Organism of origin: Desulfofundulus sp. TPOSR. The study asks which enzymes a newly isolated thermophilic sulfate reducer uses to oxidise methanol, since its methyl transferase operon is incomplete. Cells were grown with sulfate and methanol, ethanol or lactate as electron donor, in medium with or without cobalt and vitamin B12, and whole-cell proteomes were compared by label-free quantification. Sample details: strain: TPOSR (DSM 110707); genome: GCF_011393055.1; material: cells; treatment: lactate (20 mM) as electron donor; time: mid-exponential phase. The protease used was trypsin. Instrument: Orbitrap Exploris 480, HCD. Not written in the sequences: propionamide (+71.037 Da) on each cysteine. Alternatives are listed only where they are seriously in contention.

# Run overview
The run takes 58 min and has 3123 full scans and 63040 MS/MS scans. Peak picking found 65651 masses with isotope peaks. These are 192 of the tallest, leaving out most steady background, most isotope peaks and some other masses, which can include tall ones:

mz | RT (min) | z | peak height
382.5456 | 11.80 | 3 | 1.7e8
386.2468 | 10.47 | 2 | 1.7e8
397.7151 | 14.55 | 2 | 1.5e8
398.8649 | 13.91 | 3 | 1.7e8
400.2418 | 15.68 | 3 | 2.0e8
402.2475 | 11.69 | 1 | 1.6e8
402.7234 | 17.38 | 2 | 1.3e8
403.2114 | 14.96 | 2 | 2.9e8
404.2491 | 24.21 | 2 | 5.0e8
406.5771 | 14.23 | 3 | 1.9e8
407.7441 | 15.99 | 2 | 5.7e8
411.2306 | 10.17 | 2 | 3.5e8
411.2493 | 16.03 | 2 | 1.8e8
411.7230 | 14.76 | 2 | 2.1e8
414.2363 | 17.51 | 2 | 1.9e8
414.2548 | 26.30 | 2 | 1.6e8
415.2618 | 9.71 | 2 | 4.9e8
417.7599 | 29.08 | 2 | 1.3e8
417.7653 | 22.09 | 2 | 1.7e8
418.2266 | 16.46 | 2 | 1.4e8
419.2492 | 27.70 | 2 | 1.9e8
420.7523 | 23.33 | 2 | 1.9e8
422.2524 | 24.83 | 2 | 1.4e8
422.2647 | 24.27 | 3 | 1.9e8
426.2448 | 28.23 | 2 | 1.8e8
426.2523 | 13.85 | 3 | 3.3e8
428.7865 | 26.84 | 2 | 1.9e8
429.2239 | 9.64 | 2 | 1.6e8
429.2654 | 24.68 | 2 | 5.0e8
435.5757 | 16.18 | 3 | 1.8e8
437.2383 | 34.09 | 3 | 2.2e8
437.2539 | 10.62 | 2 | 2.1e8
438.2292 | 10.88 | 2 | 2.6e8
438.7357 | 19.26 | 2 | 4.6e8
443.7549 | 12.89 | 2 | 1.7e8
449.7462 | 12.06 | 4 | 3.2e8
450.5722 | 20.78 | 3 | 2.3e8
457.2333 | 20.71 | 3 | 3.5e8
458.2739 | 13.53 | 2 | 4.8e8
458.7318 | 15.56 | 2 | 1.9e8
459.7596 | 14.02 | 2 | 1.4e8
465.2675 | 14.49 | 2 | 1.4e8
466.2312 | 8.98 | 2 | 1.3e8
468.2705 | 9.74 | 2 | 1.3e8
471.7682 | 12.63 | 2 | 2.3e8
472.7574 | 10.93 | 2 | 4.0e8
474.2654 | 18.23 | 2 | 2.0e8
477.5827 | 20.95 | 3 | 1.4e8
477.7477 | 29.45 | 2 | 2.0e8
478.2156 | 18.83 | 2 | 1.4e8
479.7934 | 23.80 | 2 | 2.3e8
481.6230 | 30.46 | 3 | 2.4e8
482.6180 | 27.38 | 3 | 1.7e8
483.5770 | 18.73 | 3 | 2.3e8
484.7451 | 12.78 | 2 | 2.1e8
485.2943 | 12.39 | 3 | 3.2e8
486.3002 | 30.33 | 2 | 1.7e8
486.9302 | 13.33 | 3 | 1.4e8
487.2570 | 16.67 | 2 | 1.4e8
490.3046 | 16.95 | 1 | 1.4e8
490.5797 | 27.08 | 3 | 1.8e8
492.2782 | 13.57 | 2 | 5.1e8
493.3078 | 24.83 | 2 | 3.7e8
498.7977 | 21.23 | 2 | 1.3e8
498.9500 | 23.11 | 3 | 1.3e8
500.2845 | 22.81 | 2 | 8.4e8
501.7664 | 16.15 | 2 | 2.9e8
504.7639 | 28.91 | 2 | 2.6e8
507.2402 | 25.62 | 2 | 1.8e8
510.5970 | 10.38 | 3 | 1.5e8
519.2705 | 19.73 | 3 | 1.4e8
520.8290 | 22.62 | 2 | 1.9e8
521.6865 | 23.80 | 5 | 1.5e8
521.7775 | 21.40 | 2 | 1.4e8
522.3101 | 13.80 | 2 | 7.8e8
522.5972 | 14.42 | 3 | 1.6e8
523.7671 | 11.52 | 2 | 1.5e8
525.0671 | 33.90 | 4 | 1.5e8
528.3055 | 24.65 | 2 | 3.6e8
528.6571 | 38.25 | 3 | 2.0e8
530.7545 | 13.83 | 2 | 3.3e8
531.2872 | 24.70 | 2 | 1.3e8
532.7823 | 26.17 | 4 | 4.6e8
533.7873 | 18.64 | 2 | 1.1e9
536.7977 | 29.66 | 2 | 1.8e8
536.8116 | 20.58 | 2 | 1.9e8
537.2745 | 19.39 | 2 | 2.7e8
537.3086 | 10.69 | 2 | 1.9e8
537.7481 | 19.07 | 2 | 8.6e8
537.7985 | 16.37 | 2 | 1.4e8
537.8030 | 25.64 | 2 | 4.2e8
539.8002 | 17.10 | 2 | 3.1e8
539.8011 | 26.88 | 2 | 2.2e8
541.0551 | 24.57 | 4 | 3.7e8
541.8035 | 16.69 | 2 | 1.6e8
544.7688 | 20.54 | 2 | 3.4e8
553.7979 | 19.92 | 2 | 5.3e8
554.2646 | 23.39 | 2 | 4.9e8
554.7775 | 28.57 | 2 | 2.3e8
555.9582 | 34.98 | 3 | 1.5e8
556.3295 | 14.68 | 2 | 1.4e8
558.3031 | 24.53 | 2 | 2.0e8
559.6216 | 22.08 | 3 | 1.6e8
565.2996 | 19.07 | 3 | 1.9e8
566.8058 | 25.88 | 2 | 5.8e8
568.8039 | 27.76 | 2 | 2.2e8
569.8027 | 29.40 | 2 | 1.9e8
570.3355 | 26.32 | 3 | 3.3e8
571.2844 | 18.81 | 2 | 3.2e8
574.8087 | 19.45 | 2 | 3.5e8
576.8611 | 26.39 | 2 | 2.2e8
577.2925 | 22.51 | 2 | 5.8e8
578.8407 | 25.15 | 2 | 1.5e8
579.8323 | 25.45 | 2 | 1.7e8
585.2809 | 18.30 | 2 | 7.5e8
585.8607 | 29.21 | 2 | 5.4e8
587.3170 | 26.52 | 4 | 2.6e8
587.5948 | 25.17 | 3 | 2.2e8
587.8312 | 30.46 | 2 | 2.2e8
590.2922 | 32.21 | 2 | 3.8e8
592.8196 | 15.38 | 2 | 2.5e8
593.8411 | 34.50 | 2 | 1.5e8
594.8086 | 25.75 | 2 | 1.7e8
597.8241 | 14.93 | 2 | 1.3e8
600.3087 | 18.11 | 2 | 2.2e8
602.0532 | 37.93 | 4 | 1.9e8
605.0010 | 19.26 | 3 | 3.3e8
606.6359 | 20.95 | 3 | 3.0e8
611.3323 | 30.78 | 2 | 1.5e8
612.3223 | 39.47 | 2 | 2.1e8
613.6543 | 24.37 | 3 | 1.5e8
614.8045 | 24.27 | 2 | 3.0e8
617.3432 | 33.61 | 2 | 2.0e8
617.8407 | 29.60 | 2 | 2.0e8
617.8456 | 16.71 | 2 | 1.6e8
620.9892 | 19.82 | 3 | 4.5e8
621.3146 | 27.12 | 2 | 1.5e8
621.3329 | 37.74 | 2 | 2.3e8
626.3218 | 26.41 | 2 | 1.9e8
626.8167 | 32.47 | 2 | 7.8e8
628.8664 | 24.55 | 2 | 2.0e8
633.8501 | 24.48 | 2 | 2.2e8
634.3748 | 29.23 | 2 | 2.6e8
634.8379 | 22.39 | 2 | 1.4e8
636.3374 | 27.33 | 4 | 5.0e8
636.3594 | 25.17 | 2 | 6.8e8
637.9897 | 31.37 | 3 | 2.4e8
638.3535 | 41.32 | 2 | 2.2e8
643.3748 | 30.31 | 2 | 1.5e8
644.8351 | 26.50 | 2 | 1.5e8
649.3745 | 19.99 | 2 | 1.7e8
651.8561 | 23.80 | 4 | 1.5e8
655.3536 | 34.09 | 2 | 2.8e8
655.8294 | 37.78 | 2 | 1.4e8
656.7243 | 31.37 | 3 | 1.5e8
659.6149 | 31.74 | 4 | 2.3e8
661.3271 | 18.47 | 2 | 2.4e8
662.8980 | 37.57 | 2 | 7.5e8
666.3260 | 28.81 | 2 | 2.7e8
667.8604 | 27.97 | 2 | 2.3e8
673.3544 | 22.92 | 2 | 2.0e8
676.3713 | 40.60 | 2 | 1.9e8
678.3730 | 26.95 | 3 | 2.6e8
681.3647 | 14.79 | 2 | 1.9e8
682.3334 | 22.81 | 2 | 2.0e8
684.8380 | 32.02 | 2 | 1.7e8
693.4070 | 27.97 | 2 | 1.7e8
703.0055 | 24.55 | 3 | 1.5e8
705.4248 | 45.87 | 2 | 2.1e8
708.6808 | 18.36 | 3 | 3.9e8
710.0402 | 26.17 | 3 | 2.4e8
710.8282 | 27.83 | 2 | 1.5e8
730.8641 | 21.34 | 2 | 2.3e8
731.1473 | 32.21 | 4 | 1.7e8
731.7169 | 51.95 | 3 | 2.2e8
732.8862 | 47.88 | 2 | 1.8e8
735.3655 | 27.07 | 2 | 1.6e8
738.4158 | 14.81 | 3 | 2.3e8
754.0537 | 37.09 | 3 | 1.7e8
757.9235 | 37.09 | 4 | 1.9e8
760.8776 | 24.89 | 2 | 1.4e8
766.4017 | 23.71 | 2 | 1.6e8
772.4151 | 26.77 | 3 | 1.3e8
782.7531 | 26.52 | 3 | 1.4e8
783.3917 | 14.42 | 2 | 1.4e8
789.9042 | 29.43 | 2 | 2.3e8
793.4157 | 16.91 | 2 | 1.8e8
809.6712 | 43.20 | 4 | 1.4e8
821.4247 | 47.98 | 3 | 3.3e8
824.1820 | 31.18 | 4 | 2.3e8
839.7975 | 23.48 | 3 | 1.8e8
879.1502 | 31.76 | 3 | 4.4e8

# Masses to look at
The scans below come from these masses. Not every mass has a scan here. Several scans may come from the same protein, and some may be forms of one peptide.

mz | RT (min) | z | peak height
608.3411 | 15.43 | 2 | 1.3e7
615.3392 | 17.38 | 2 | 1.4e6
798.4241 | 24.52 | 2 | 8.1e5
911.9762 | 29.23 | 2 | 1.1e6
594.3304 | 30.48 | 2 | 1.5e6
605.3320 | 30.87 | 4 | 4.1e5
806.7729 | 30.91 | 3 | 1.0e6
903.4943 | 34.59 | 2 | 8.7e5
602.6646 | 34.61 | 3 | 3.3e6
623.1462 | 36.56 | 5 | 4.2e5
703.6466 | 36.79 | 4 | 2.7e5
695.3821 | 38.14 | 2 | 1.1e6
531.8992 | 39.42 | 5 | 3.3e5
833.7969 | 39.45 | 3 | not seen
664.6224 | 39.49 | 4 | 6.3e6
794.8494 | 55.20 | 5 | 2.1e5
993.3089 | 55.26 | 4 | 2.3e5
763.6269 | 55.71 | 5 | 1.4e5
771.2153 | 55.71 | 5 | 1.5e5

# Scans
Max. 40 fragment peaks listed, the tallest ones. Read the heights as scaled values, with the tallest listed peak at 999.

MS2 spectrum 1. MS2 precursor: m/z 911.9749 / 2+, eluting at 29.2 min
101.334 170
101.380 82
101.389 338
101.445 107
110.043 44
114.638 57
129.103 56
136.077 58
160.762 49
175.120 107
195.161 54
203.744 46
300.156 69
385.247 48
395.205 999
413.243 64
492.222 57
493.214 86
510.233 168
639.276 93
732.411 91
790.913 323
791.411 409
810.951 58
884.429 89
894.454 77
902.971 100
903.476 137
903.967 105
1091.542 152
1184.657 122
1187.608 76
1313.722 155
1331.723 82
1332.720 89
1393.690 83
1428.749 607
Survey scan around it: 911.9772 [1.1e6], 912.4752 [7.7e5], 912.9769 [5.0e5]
Likeliest peptide: IEGIYRPILEEN(deam)GYR [99%]
What each peak is: 395.205 -> y3; 1428.749 -> b12; 791.411 -> y13^2+ isotope; 790.913 -> y13^2+; 510.233 -> y4; 1313.722 -> b11; 1091.542 -> y9; 903.476 -> precursor-NH3^2+; 1184.657 -> b10; 175.120 -> y1; 902.971 -> precursor-H2O^2+; 639.276 -> y5; 732.411 -> b6; 493.214 -> y4-NH3; 1393.690 -> y11-NH3; 300.156 -> b3; 413.243 -> b4; 136.077 -> Imm-Y; 492.222 -> y4-H2O; 385.247 -> a4

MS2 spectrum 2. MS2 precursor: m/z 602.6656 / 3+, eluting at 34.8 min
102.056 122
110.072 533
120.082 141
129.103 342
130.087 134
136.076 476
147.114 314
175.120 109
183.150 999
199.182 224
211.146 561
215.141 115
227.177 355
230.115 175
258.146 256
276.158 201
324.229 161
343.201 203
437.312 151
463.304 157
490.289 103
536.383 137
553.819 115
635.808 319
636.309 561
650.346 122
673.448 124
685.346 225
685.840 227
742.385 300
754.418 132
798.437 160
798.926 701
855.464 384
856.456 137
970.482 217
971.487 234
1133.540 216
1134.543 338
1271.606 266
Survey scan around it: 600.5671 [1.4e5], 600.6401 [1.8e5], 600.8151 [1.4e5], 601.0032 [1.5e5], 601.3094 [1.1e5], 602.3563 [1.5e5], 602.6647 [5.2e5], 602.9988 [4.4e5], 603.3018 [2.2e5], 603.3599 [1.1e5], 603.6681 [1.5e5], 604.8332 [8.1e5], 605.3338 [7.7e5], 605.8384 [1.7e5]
Likeliest peptide: PLILVHYDTYTTIEK [99%]
What each peak is: 183.150 -> a2; 211.146 -> b2; 110.072 -> Imm-H; 136.076 -> Imm-Y; 855.464 -> y7; 227.177 -> internal-LI; 129.103 -> y1-H2O; 635.808 -> y10^2+; 147.114 -> y1; 258.146 -> y2-H2O; 971.487 -> y8 isotope; 685.346 -> y11^2+; 199.182 -> internal-LI-CO; 970.482 -> y8; 1133.540 -> y9; 276.158 -> y2; 324.229 -> b3; 798.437 -> y13^2+; 463.304 -> internal-ILVH; 437.312 -> b4; 536.383 -> b5; 130.087 -> y1-NH3; 754.418 -> y6; 673.448 -> b6; 102.056 -> Imm-E; 215.141 -> internal-TI; 490.289 -> y4

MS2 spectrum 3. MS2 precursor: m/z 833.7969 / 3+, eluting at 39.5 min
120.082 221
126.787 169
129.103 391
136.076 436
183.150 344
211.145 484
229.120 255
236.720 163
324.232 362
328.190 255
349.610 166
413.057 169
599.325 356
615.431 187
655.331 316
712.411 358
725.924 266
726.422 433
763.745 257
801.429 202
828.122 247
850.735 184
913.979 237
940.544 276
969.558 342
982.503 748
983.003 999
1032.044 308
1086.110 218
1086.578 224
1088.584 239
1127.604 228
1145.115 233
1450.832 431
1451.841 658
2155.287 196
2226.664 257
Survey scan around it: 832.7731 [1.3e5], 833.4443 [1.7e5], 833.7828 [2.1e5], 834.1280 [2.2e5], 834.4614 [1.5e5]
Against scan 2, the neutral mass is about 693.39 Da heavier. Shared peaks include scan 2's b2 and b3. Moved by the same mass, divided by the ion's charge: scan 2's y2 to 969.558 (y8 here), y10^2+ to 982.503 (y16^2+ here), y11^2+ to 1032.044 (y17^2+ here), y13^2+ to 1145.115 (y19^2+ here).
Likeliest peptide: PLILVHYDTYTTIEKISHLSR [90%]
What each peak is: 983.003 -> y16^2+ isotope; 982.503 -> y16^2+; 211.145 -> b2; 136.076 -> Imm-Y; 324.232 -> b3; 712.411 -> y6; 599.325 -> y5; 183.150 -> a2; 969.558 -> y8; 1032.044 -> y17^2+; 828.122 -> precursor-NH3^3+; 1088.584 -> y18^2+; 913.979 -> y15^2+; 1145.115 -> y19^2+

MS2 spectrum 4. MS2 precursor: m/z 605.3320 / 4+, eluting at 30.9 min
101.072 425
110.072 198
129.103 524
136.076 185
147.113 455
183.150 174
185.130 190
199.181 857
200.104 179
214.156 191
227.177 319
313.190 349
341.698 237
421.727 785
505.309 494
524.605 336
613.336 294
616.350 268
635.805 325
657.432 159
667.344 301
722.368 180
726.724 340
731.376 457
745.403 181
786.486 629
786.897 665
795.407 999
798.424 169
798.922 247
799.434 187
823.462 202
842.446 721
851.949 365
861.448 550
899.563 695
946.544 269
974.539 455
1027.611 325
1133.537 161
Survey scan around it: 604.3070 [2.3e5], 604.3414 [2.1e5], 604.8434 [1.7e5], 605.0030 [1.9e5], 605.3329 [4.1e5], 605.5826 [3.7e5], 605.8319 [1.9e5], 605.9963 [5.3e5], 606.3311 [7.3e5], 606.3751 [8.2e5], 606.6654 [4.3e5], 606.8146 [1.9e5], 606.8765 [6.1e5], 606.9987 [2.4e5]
Compared with scan 2, the neutral mass is about 612.32 Da heavier. Recurring here: that scan's y1, y9, y10^2+ and y13^2+. Moved by the same mass: that scan's b2 to 823.462 (b8 here).
Likeliest peptide: AQEKGVPLILVHYDTYTTIEK [90%]
What each peak is: 129.103 -> y1-H2O; 147.113 -> y1; 101.072 -> Imm-Q; 635.805 -> y10^2+; 613.336 -> b6; 798.922 -> y13^2+ isotope; 823.462 -> b8; 110.072 -> Imm-H; 136.076 -> Imm-Y; 200.104 -> b2; 798.424 -> y13^2+; 1133.537 -> y9

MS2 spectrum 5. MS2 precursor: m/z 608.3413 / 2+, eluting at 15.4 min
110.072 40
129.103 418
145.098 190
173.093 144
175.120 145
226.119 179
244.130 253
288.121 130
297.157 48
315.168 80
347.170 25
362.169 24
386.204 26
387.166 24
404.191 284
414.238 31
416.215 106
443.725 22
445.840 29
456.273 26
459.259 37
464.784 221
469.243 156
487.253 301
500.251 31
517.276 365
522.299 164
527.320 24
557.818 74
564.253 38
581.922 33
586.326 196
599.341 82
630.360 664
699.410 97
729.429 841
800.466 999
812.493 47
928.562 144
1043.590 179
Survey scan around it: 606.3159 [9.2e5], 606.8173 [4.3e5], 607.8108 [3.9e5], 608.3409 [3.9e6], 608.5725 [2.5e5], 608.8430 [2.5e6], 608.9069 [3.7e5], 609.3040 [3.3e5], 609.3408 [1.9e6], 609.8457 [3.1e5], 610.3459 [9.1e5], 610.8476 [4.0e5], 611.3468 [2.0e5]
Likeliest peptide: TADKAVILGGDR [99%]
What each peak is: 800.466 -> y8; 729.429 -> y7; 630.360 -> y6; 517.276 -> y5; 487.253 -> b5; 404.191 -> y4; 244.130 -> internal-DK; 464.784 -> y9^2+; 586.326 -> b6; 145.098 -> a2; 1043.590 -> y10; 522.299 -> y10^2+; 469.243 -> b5-H2O; 175.120 -> y1; 173.093 -> b2; 928.562 -> y9; 288.121 -> b3; 416.215 -> b4; 699.410 -> b7; 599.341 -> precursor-H2O^2+; 315.168 -> internal-ADK; 557.818 -> y11^2+; 812.493 -> b8; 459.259 -> a5; 500.251 -> y5-NH3; 414.238 -> internal-DKAV; 456.273 -> y9-NH3^2+; 386.204 -> internal-ADKA; 347.170 -> y3; 387.166 -> y4-NH3

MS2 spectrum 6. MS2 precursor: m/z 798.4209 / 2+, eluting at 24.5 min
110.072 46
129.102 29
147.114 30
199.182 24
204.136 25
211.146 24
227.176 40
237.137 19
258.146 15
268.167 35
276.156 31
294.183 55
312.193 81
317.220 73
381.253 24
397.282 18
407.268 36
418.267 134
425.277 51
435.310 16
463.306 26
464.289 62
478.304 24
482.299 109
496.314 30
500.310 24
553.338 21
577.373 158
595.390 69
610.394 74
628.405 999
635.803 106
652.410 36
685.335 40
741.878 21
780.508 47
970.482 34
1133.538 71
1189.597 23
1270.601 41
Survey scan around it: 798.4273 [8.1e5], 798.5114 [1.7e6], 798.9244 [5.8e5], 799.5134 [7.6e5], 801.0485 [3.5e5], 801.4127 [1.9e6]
Against scan 2, this peptide measures about 210.15 Da lighter. Recurring here: scan 2's y1, y2, y8, y9, y10^2+ and y11^2+. Shifted by that mass: scan 2's b6 to 463.306 (b4 here).
Likeliest peptide: ILVHYDTYTTIEK [99%]
What each peak is: 635.803 -> y10^2+; 1133.538 -> y9; 110.072 -> Imm-H; 1270.601 -> y10; 227.176 -> b2; 685.335 -> y11^2+; 970.482 -> y8; 276.156 -> y2; 147.114 -> y1; 129.102 -> y1-H2O; 463.306 -> b4; 199.182 -> a2; 1189.597 -> b10-H2O; 741.878 -> y12^2+; 435.310 -> a4; 258.146 -> y2-H2O

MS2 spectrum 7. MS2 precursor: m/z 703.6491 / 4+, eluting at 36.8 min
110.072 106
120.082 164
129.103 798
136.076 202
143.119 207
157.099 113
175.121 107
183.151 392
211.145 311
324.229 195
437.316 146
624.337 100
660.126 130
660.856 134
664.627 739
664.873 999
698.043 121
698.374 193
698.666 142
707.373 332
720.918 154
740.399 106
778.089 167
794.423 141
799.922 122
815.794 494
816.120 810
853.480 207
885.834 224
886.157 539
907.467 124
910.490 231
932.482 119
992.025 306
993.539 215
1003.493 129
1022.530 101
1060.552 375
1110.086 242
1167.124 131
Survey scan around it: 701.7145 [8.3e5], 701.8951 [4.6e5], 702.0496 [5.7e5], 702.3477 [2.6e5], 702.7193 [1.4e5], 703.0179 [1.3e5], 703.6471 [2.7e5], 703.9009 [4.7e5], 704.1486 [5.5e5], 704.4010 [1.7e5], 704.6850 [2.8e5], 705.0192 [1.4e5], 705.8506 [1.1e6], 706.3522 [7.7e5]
Likeliest peptide: GVPLILVHYDTYTTIEKISHLSRR [90%]
What each peak is: 664.873 -> y22^4+ isotope; 129.103 -> a2; 664.627 -> y22^4+; 815.794 -> y20^3+; 1060.552 -> y17^2+; 707.373 -> y17^3+; 992.025 -> y16^2+; 1110.086 -> y18^2+; 910.490 -> y15^2+; 885.834 -> y22^3+; 853.480 -> y21^3+; 136.076 -> Imm-Y; 324.229 -> internal-PLI; 778.089 -> y19^3+; 720.918 -> y12^2+; 437.316 -> internal-PLIL; 157.099 -> b2; 175.121 -> y1; 110.072 -> Imm-H; 740.399 -> y18^3+

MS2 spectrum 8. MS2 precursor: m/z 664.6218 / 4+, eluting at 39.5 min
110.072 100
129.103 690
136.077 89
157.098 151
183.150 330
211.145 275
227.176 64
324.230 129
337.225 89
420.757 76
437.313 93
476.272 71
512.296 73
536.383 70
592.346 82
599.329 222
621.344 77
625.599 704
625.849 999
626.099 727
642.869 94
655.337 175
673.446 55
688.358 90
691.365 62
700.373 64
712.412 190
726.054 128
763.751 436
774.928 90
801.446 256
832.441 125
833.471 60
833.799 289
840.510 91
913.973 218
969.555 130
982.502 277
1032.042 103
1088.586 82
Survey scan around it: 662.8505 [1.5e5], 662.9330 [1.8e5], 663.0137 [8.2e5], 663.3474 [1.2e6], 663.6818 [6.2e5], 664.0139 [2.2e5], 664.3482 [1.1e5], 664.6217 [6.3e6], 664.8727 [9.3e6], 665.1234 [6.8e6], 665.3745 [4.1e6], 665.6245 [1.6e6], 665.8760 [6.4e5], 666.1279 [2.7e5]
Against scan 3, the neutral mass is about 156.09 Da heavier. The peaks in common include that scan's y5, y6, y8, y15^2+, y16^2+, y17^2+ and y18^2+.
Likeliest peptide: GVPLILVHYDTYTTIEKISHLSR [99%]
What each peak is: 625.849 -> y21^4+ isotope; 626.099 -> y21^4+ 2nd isotope; 625.599 -> y21^4+; 129.103 -> a2; 763.751 -> y19^3+; 183.150 -> internal-PL-CO; 833.799 -> y21^3+; 982.502 -> y16^2+; 211.145 -> internal-PL; 801.446 -> y20^3+; 599.329 -> y5; 913.973 -> y15^2+; 712.412 -> y6; 655.337 -> y16^3+; 157.098 -> b2; 969.555 -> y8; 324.230 -> internal-PLI; 726.054 -> y18^3+; 832.441 -> y14^2+; 1032.042 -> y17^2+; 110.072 -> Imm-H; 642.869 -> y11^2+; 437.313 -> internal-PLIL; 840.510 -> y7; 774.928 -> y13^2+; 688.358 -> y17^3+; 136.077 -> Imm-Y; 592.346 -> y10^2+; 1088.586 -> y18^2+; 420.757 -> y7^2+; 512.296 -> y4; 476.272 -> y8-H2O^2+; 536.383 -> internal-PLILV; 227.176 -> internal-LI; 673.446 -> internal-PLILVH

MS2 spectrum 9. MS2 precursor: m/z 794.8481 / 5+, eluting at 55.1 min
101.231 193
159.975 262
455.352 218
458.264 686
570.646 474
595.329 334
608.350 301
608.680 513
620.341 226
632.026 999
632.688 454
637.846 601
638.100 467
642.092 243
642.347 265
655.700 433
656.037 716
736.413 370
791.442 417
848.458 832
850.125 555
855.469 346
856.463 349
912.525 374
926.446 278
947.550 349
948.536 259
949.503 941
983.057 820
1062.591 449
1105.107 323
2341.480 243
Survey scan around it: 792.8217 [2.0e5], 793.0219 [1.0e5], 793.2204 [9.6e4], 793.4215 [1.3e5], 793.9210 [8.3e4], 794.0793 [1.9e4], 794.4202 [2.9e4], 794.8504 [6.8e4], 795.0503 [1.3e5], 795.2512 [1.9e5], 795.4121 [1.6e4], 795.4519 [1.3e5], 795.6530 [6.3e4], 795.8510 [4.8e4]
Likeliest peptide: RTADKAVILGGDRADVALAALETSTSVLILTGGLYPDVK [90%]
What each peak is: 632.026 -> b19^3+; 949.503 -> y9; 848.458 -> y8; 983.057 -> b20^2+; 656.037 -> b20^3+ isotope; 458.264 -> y4; 608.680 -> b18^3+ isotope; 570.646 -> b17^3+; 1062.591 -> y10; 655.700 -> b20^3+; 791.442 -> y7; 736.413 -> b22^3+; 947.550 -> b19^2+; 855.469 -> b17^2+; 608.350 -> b18^3+

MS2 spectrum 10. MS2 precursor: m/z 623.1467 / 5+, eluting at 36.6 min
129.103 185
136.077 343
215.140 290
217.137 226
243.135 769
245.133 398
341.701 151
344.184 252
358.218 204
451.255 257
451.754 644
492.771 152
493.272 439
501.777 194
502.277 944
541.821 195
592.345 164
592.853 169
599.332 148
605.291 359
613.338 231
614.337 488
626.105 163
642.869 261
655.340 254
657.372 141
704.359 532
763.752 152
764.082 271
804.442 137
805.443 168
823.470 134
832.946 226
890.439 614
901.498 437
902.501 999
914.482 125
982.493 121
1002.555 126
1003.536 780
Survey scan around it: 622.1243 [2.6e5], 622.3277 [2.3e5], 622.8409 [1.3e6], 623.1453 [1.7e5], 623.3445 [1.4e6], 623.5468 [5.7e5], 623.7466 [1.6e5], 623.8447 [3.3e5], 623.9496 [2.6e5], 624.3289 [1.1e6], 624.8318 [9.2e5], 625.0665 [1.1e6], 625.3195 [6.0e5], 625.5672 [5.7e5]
Relative to scan 8, the neutral mass is about 456.24 Da heavier. Recurring here: that scan's y5, y10^2+, y11^2+, y16^2+, y16^3+ and y19^3+. Shifted by that mass: that scan's b2 to 613.338 (b6 here).
Likeliest peptide: AQEKGVPLILVHYDTYTTIEKISHLSR [90%]
What each peak is: 136.077 -> Imm-Y; 764.082 -> y19^3+ isotope; 642.869 -> y11^2+; 655.340 -> y16^3+; 613.338 -> b6; 832.946 -> b15^2+; 541.821 -> y9^2+; 805.443 -> b8-H2O; 592.345 -> y10^2+; 763.752 -> y19^3+; 599.332 -> y5; 823.470 -> b8; 914.482 -> b16^2+; 982.493 -> y16^2+
Probably co-isolated: LETPFGPAWVK/2 at m/z 622.84, with 243.135 -> b2; 344.184 -> b3; 657.372 -> y6; 804.442 -> y7; 901.498 -> y8

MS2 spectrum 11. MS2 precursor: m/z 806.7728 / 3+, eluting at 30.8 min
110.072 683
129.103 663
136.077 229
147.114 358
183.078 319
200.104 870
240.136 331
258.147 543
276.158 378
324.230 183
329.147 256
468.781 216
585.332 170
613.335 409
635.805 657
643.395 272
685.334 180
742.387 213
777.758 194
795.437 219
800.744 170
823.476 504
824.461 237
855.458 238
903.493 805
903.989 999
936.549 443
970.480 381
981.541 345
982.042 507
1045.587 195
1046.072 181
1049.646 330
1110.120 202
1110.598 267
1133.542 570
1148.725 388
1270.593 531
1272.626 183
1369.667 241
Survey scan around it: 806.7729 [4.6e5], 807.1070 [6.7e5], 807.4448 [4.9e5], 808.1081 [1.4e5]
The same neutral mass as scan 4, in a different charge state and at about the same time. Recurring here: that scan's b2, b6, b8, y1, y9 and y10^2+.
Likeliest peptide: AQEKGVPLILVHYDTYTTIEK [99%]
What each peak is: 903.989 -> y15^2+ isotope; 200.104 -> b2; 903.493 -> y15^2+; 110.072 -> Imm-H; 129.103 -> y1-H2O; 635.805 -> y10^2+; 1133.542 -> y9; 258.147 -> y2-H2O; 1270.593 -> y10; 982.042 -> y17^2+ isotope; 823.476 -> b8; 936.549 -> b9; 613.335 -> b6; 1148.725 -> b11; 970.480 -> y8; 276.158 -> y2; 147.114 -> y1; 981.541 -> y17^2+; 1049.646 -> b10; 183.078 -> b2-NH3; 643.395 -> b12^2+; 329.147 -> b3; 1369.667 -> y11; 855.458 -> y7; 824.461 -> b15-NH3^2+; 136.077 -> Imm-Y; 468.781 -> b9^2+; 1110.120 -> y19^2+; 1045.587 -> y18^2+; 324.230 -> internal-PLI; 685.334 -> y11^2+

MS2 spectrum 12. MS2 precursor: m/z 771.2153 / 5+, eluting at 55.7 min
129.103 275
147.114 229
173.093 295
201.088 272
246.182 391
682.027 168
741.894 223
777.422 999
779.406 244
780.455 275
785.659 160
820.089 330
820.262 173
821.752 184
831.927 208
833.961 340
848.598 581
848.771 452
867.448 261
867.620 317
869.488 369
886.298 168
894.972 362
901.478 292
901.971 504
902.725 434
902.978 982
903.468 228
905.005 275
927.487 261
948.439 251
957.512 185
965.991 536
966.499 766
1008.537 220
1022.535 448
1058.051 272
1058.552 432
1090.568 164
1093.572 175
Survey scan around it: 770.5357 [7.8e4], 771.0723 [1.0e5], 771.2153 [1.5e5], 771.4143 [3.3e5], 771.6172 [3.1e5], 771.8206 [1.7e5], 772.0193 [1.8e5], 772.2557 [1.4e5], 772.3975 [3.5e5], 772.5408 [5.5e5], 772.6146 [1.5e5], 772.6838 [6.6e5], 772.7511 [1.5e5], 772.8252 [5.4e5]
Likeliest peptide: TADKAVILGGDRADVALAALETSTSVLILTGGLYPDVK with a calcium ion in place of two protons (+37.947 Da) (unlocalised) [40%] / other [60%]
What each peak is: 777.422 -> b16^2+; 966.499 -> y18^2+ isotope; 965.991 -> y18^2+; 1022.535 -> y19^2+; 1058.552 -> y20^2+ isotope; 246.182 -> y2; 869.488 -> b18^2+; 833.961 -> b17^2+; 173.093 -> b2; 901.478 -> y17^2+; 129.103 -> y1-H2O; 905.005 -> b19^2+; 1058.051 -> y20^2+; 147.114 -> y1; 741.894 -> b15^2+; 1093.572 -> y21^2+

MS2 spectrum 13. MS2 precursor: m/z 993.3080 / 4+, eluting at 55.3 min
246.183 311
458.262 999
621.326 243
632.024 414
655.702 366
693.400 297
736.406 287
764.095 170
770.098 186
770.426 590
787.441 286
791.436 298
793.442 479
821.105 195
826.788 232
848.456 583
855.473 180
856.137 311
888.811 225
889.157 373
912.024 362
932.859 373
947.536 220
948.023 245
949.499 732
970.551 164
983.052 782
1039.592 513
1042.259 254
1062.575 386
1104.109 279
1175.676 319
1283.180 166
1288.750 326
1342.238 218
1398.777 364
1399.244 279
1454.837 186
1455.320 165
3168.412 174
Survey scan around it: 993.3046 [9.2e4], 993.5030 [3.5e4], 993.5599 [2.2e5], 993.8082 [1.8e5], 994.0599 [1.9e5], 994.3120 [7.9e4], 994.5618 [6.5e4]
Same neutral mass as scan 9, in a different charge state and at about the same time. Shared peaks include that scan's b20^2+, b20^3+, b22^3+, y4, y7, y8, y9 and y10.
Likeliest peptide: RTADKAVILGGDRADVALAALETSTSVLILTGGLYPDVK [90%]
What each peak is: 458.262 -> y4; 983.052 -> b20^2+; 949.499 -> y9; 770.426 -> b15^2+; 848.456 -> y8; 1039.592 -> b21^2+; 632.024 -> b19^3+; 1062.575 -> y10; 655.702 -> b20^3+; 912.024 -> b18^2+; 1288.750 -> y12; 1175.676 -> y11; 246.183 -> y2; 791.436 -> y7; 693.400 -> b21^3+; 736.406 -> b22^3+; 1104.109 -> b22^2+; 621.326 -> y5; 947.536 -> b19^2+; 770.098 -> b23^3+; 1454.837 -> b29^2+; 855.473 -> b17^2+; 1283.180 -> b26-H2O^2+

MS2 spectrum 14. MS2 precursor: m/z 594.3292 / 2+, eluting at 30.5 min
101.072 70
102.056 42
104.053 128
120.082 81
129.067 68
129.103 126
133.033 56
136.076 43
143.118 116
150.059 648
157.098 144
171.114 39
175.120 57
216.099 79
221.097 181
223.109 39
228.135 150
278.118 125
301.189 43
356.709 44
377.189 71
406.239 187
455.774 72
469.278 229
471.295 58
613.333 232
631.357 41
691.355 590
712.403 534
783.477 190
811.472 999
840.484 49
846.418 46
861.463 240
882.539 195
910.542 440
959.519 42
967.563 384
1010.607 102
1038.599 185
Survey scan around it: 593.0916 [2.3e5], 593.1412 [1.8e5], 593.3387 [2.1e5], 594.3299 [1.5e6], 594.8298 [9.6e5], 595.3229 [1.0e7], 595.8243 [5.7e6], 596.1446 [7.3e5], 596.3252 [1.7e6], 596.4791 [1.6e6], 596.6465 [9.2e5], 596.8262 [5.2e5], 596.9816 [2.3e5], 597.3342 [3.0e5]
Likeliest peptide: RLVEDVVVGAM [99%]
What each peak is: 811.472 -> b7; 150.059 -> y1; 712.403 -> b6; 910.542 -> b8; 967.563 -> b9; 613.333 -> b5; 882.539 -> a8; 783.477 -> a7; 406.239 -> b7^2+; 1038.599 -> b10; 221.097 -> y2; 228.135 -> internal-VGA; 157.098 -> internal-VG; 104.053 -> Imm-M; 129.103 -> internal-VG-CO; 278.118 -> y3; 1010.607 -> a10; 455.774 -> b8^2+; 377.189 -> y4; 101.072 -> internal-GA-CO; 129.067 -> internal-GA; 356.709 -> b6^2+; 102.056 -> Imm-E

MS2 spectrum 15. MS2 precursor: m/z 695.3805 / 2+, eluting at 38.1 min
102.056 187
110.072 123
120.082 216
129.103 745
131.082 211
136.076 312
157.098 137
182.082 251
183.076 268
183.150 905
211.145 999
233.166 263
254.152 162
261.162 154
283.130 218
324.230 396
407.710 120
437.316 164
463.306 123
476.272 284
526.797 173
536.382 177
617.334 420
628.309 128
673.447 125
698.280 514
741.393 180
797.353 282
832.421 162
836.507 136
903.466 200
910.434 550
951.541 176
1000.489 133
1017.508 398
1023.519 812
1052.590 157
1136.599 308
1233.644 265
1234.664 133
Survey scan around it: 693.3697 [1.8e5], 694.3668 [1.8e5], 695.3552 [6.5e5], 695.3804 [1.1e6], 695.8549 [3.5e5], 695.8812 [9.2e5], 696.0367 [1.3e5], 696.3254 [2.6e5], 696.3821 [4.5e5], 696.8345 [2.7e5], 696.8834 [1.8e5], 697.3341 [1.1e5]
Likeliest peptide: GVPLILVHYDTY [99%]
What each peak is: 211.145 -> internal-PL; 183.150 -> internal-PL-CO; 1023.519 -> y8; 129.103 -> a2; 910.434 -> y7; 698.280 -> y5; 617.334 -> y10^2+; 324.230 -> internal-PLI; 136.076 -> Imm-Y; 1136.599 -> y9; 797.353 -> y6; 182.082 -> y1; 283.130 -> y2; 536.382 -> internal-PLILV; 437.316 -> internal-PLIL; 254.152 -> b3; 157.098 -> b2; 673.447 -> internal-PLILVH; 110.072 -> Imm-H; 463.306 -> internal-ILVH

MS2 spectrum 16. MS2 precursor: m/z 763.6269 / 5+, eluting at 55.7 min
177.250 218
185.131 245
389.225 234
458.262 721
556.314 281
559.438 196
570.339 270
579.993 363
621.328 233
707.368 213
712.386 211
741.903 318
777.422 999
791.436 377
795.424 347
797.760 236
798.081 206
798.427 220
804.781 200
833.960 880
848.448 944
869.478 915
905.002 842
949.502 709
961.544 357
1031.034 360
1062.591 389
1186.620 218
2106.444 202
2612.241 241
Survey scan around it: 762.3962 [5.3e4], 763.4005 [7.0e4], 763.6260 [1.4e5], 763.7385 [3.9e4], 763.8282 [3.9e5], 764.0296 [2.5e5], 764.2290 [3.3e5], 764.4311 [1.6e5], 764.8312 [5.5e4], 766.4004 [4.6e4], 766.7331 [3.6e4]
Compared with scan 13, the neutral mass is about 156.10 Da lighter. Recurring here: that scan's y4, y5, y7, y8, y9 and y10. Shifted by that mass, divided by the ion's charge: that scan's b17^2+ to 777.422 (b16^2+ here), b18^2+ to 833.960 (b17^2+ here), b19^2+ to 869.478 (b18^2+ here), b19^3+ to 579.993 (b18^3+ here), b20^2+ to 905.002 (b19^2+ here).
Likeliest peptide: TADKAVILGGDRADVALAALETSTSVLILTGGLYPDVK [90%]
What each peak is: 777.422 -> b16^2+; 848.448 -> y8; 869.478 -> b18^2+; 833.960 -> b17^2+; 905.002 -> b19^2+; 458.262 -> y4; 949.502 -> y9; 1062.591 -> y10; 791.436 -> y7; 579.993 -> b18^3+; 961.544 -> b20^2+; 741.903 -> b15^2+; 556.314 -> b17^3+; 185.131 -> internal-AL; 621.328 -> y5

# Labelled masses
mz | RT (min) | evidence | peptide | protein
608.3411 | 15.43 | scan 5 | TADKAVILGGDR | DRTGG domain-containing protein (A0A1M6EMC6)
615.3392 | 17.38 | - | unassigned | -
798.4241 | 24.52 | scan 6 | ILVHYDTYTTIEK | DRTGG domain-containing protein (A0A1M6EMC6)
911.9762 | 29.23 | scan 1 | IEGIYRPILEEN(deam)GYR | DRTGG domain-containing protein (A0A1M6EMC6)
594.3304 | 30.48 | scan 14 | RLVEDVVVGAM | DRTGG domain-containing protein (A0A1M6EMC6)
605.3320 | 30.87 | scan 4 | AQEKGVPLILVHYDTYTTIEK | DRTGG domain-containing protein (A0A1M6EMC6)
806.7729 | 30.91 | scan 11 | AQEKGVPLILVHYDTYTTIEK | DRTGG domain-containing protein (A0A1M6EMC6)
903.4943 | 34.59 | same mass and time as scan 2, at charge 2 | PLILVHYDTYTTIEK | DRTGG domain-containing protein (A0A1M6EMC6)
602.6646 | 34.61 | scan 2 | PLILVHYDTYTTIEK | DRTGG domain-containing protein (A0A1M6EMC6)
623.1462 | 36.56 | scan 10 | AQEKGVPLILVHYDTYTTIEKISHLSR | DRTGG domain-containing protein (A0A1M6EMC6)
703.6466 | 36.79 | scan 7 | GVPLILVHYDTYTTIEKISHLSRR | DRTGG domain-containing protein (A0A1M6EMC6)
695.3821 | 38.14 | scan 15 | GVPLILVHYDTY | DRTGG domain-containing protein (A0A1M6EMC6)
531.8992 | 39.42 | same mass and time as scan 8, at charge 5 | GVPLILVHYDTYTTIEKISHLSR | DRTGG domain-containing protein (A0A1M6EMC6)
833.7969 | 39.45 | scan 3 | PLILVHYDTYTTIEKISHLSR | DRTGG domain-containing protein (A0A1M6EMC6)
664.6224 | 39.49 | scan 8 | GVPLILVHYDTYTTIEKISHLSR | DRTGG domain-containing protein (A0A1M6EMC6)
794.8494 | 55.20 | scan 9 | RTADKAVILGGDRADVALAALETSTSVLILTGGLYPDVK | DRTGG domain-containing protein (A0A1M6EMC6)
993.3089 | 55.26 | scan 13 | RTADKAVILGGDRADVALAALETSTSVLILTGGLYPDVK | DRTGG domain-containing protein (A0A1M6EMC6)
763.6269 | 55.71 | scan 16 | TADKAVILGGDRADVALAALETSTSVLILTGGLYPDVK | DRTGG domain-containing protein (A0A1M6EMC6)
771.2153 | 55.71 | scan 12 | TADKAVILGGDRADVALAALETSTSVLILTGGLYPDVK plus a calcium ion in place of two protons (+37.947 Da), site not determined (only a guess) | DRTGG domain-containing protein (A0A1M6EMC6), if the peptide is right

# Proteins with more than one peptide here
- Scans 1, 2, 3, 4, 5, 6, 7, 8, 9, 10, 11, 13, 14, 15 and 16: 13 peptides of DRTGG domain-containing protein (SAMN02745219_01242, A0A1M6EMC6, Desulfofundulus thermosubterraneus). These scans cover residues 178-192, 228-238, 249-287 and 292-319 of its 349 residues. Scan 12 may belong here too.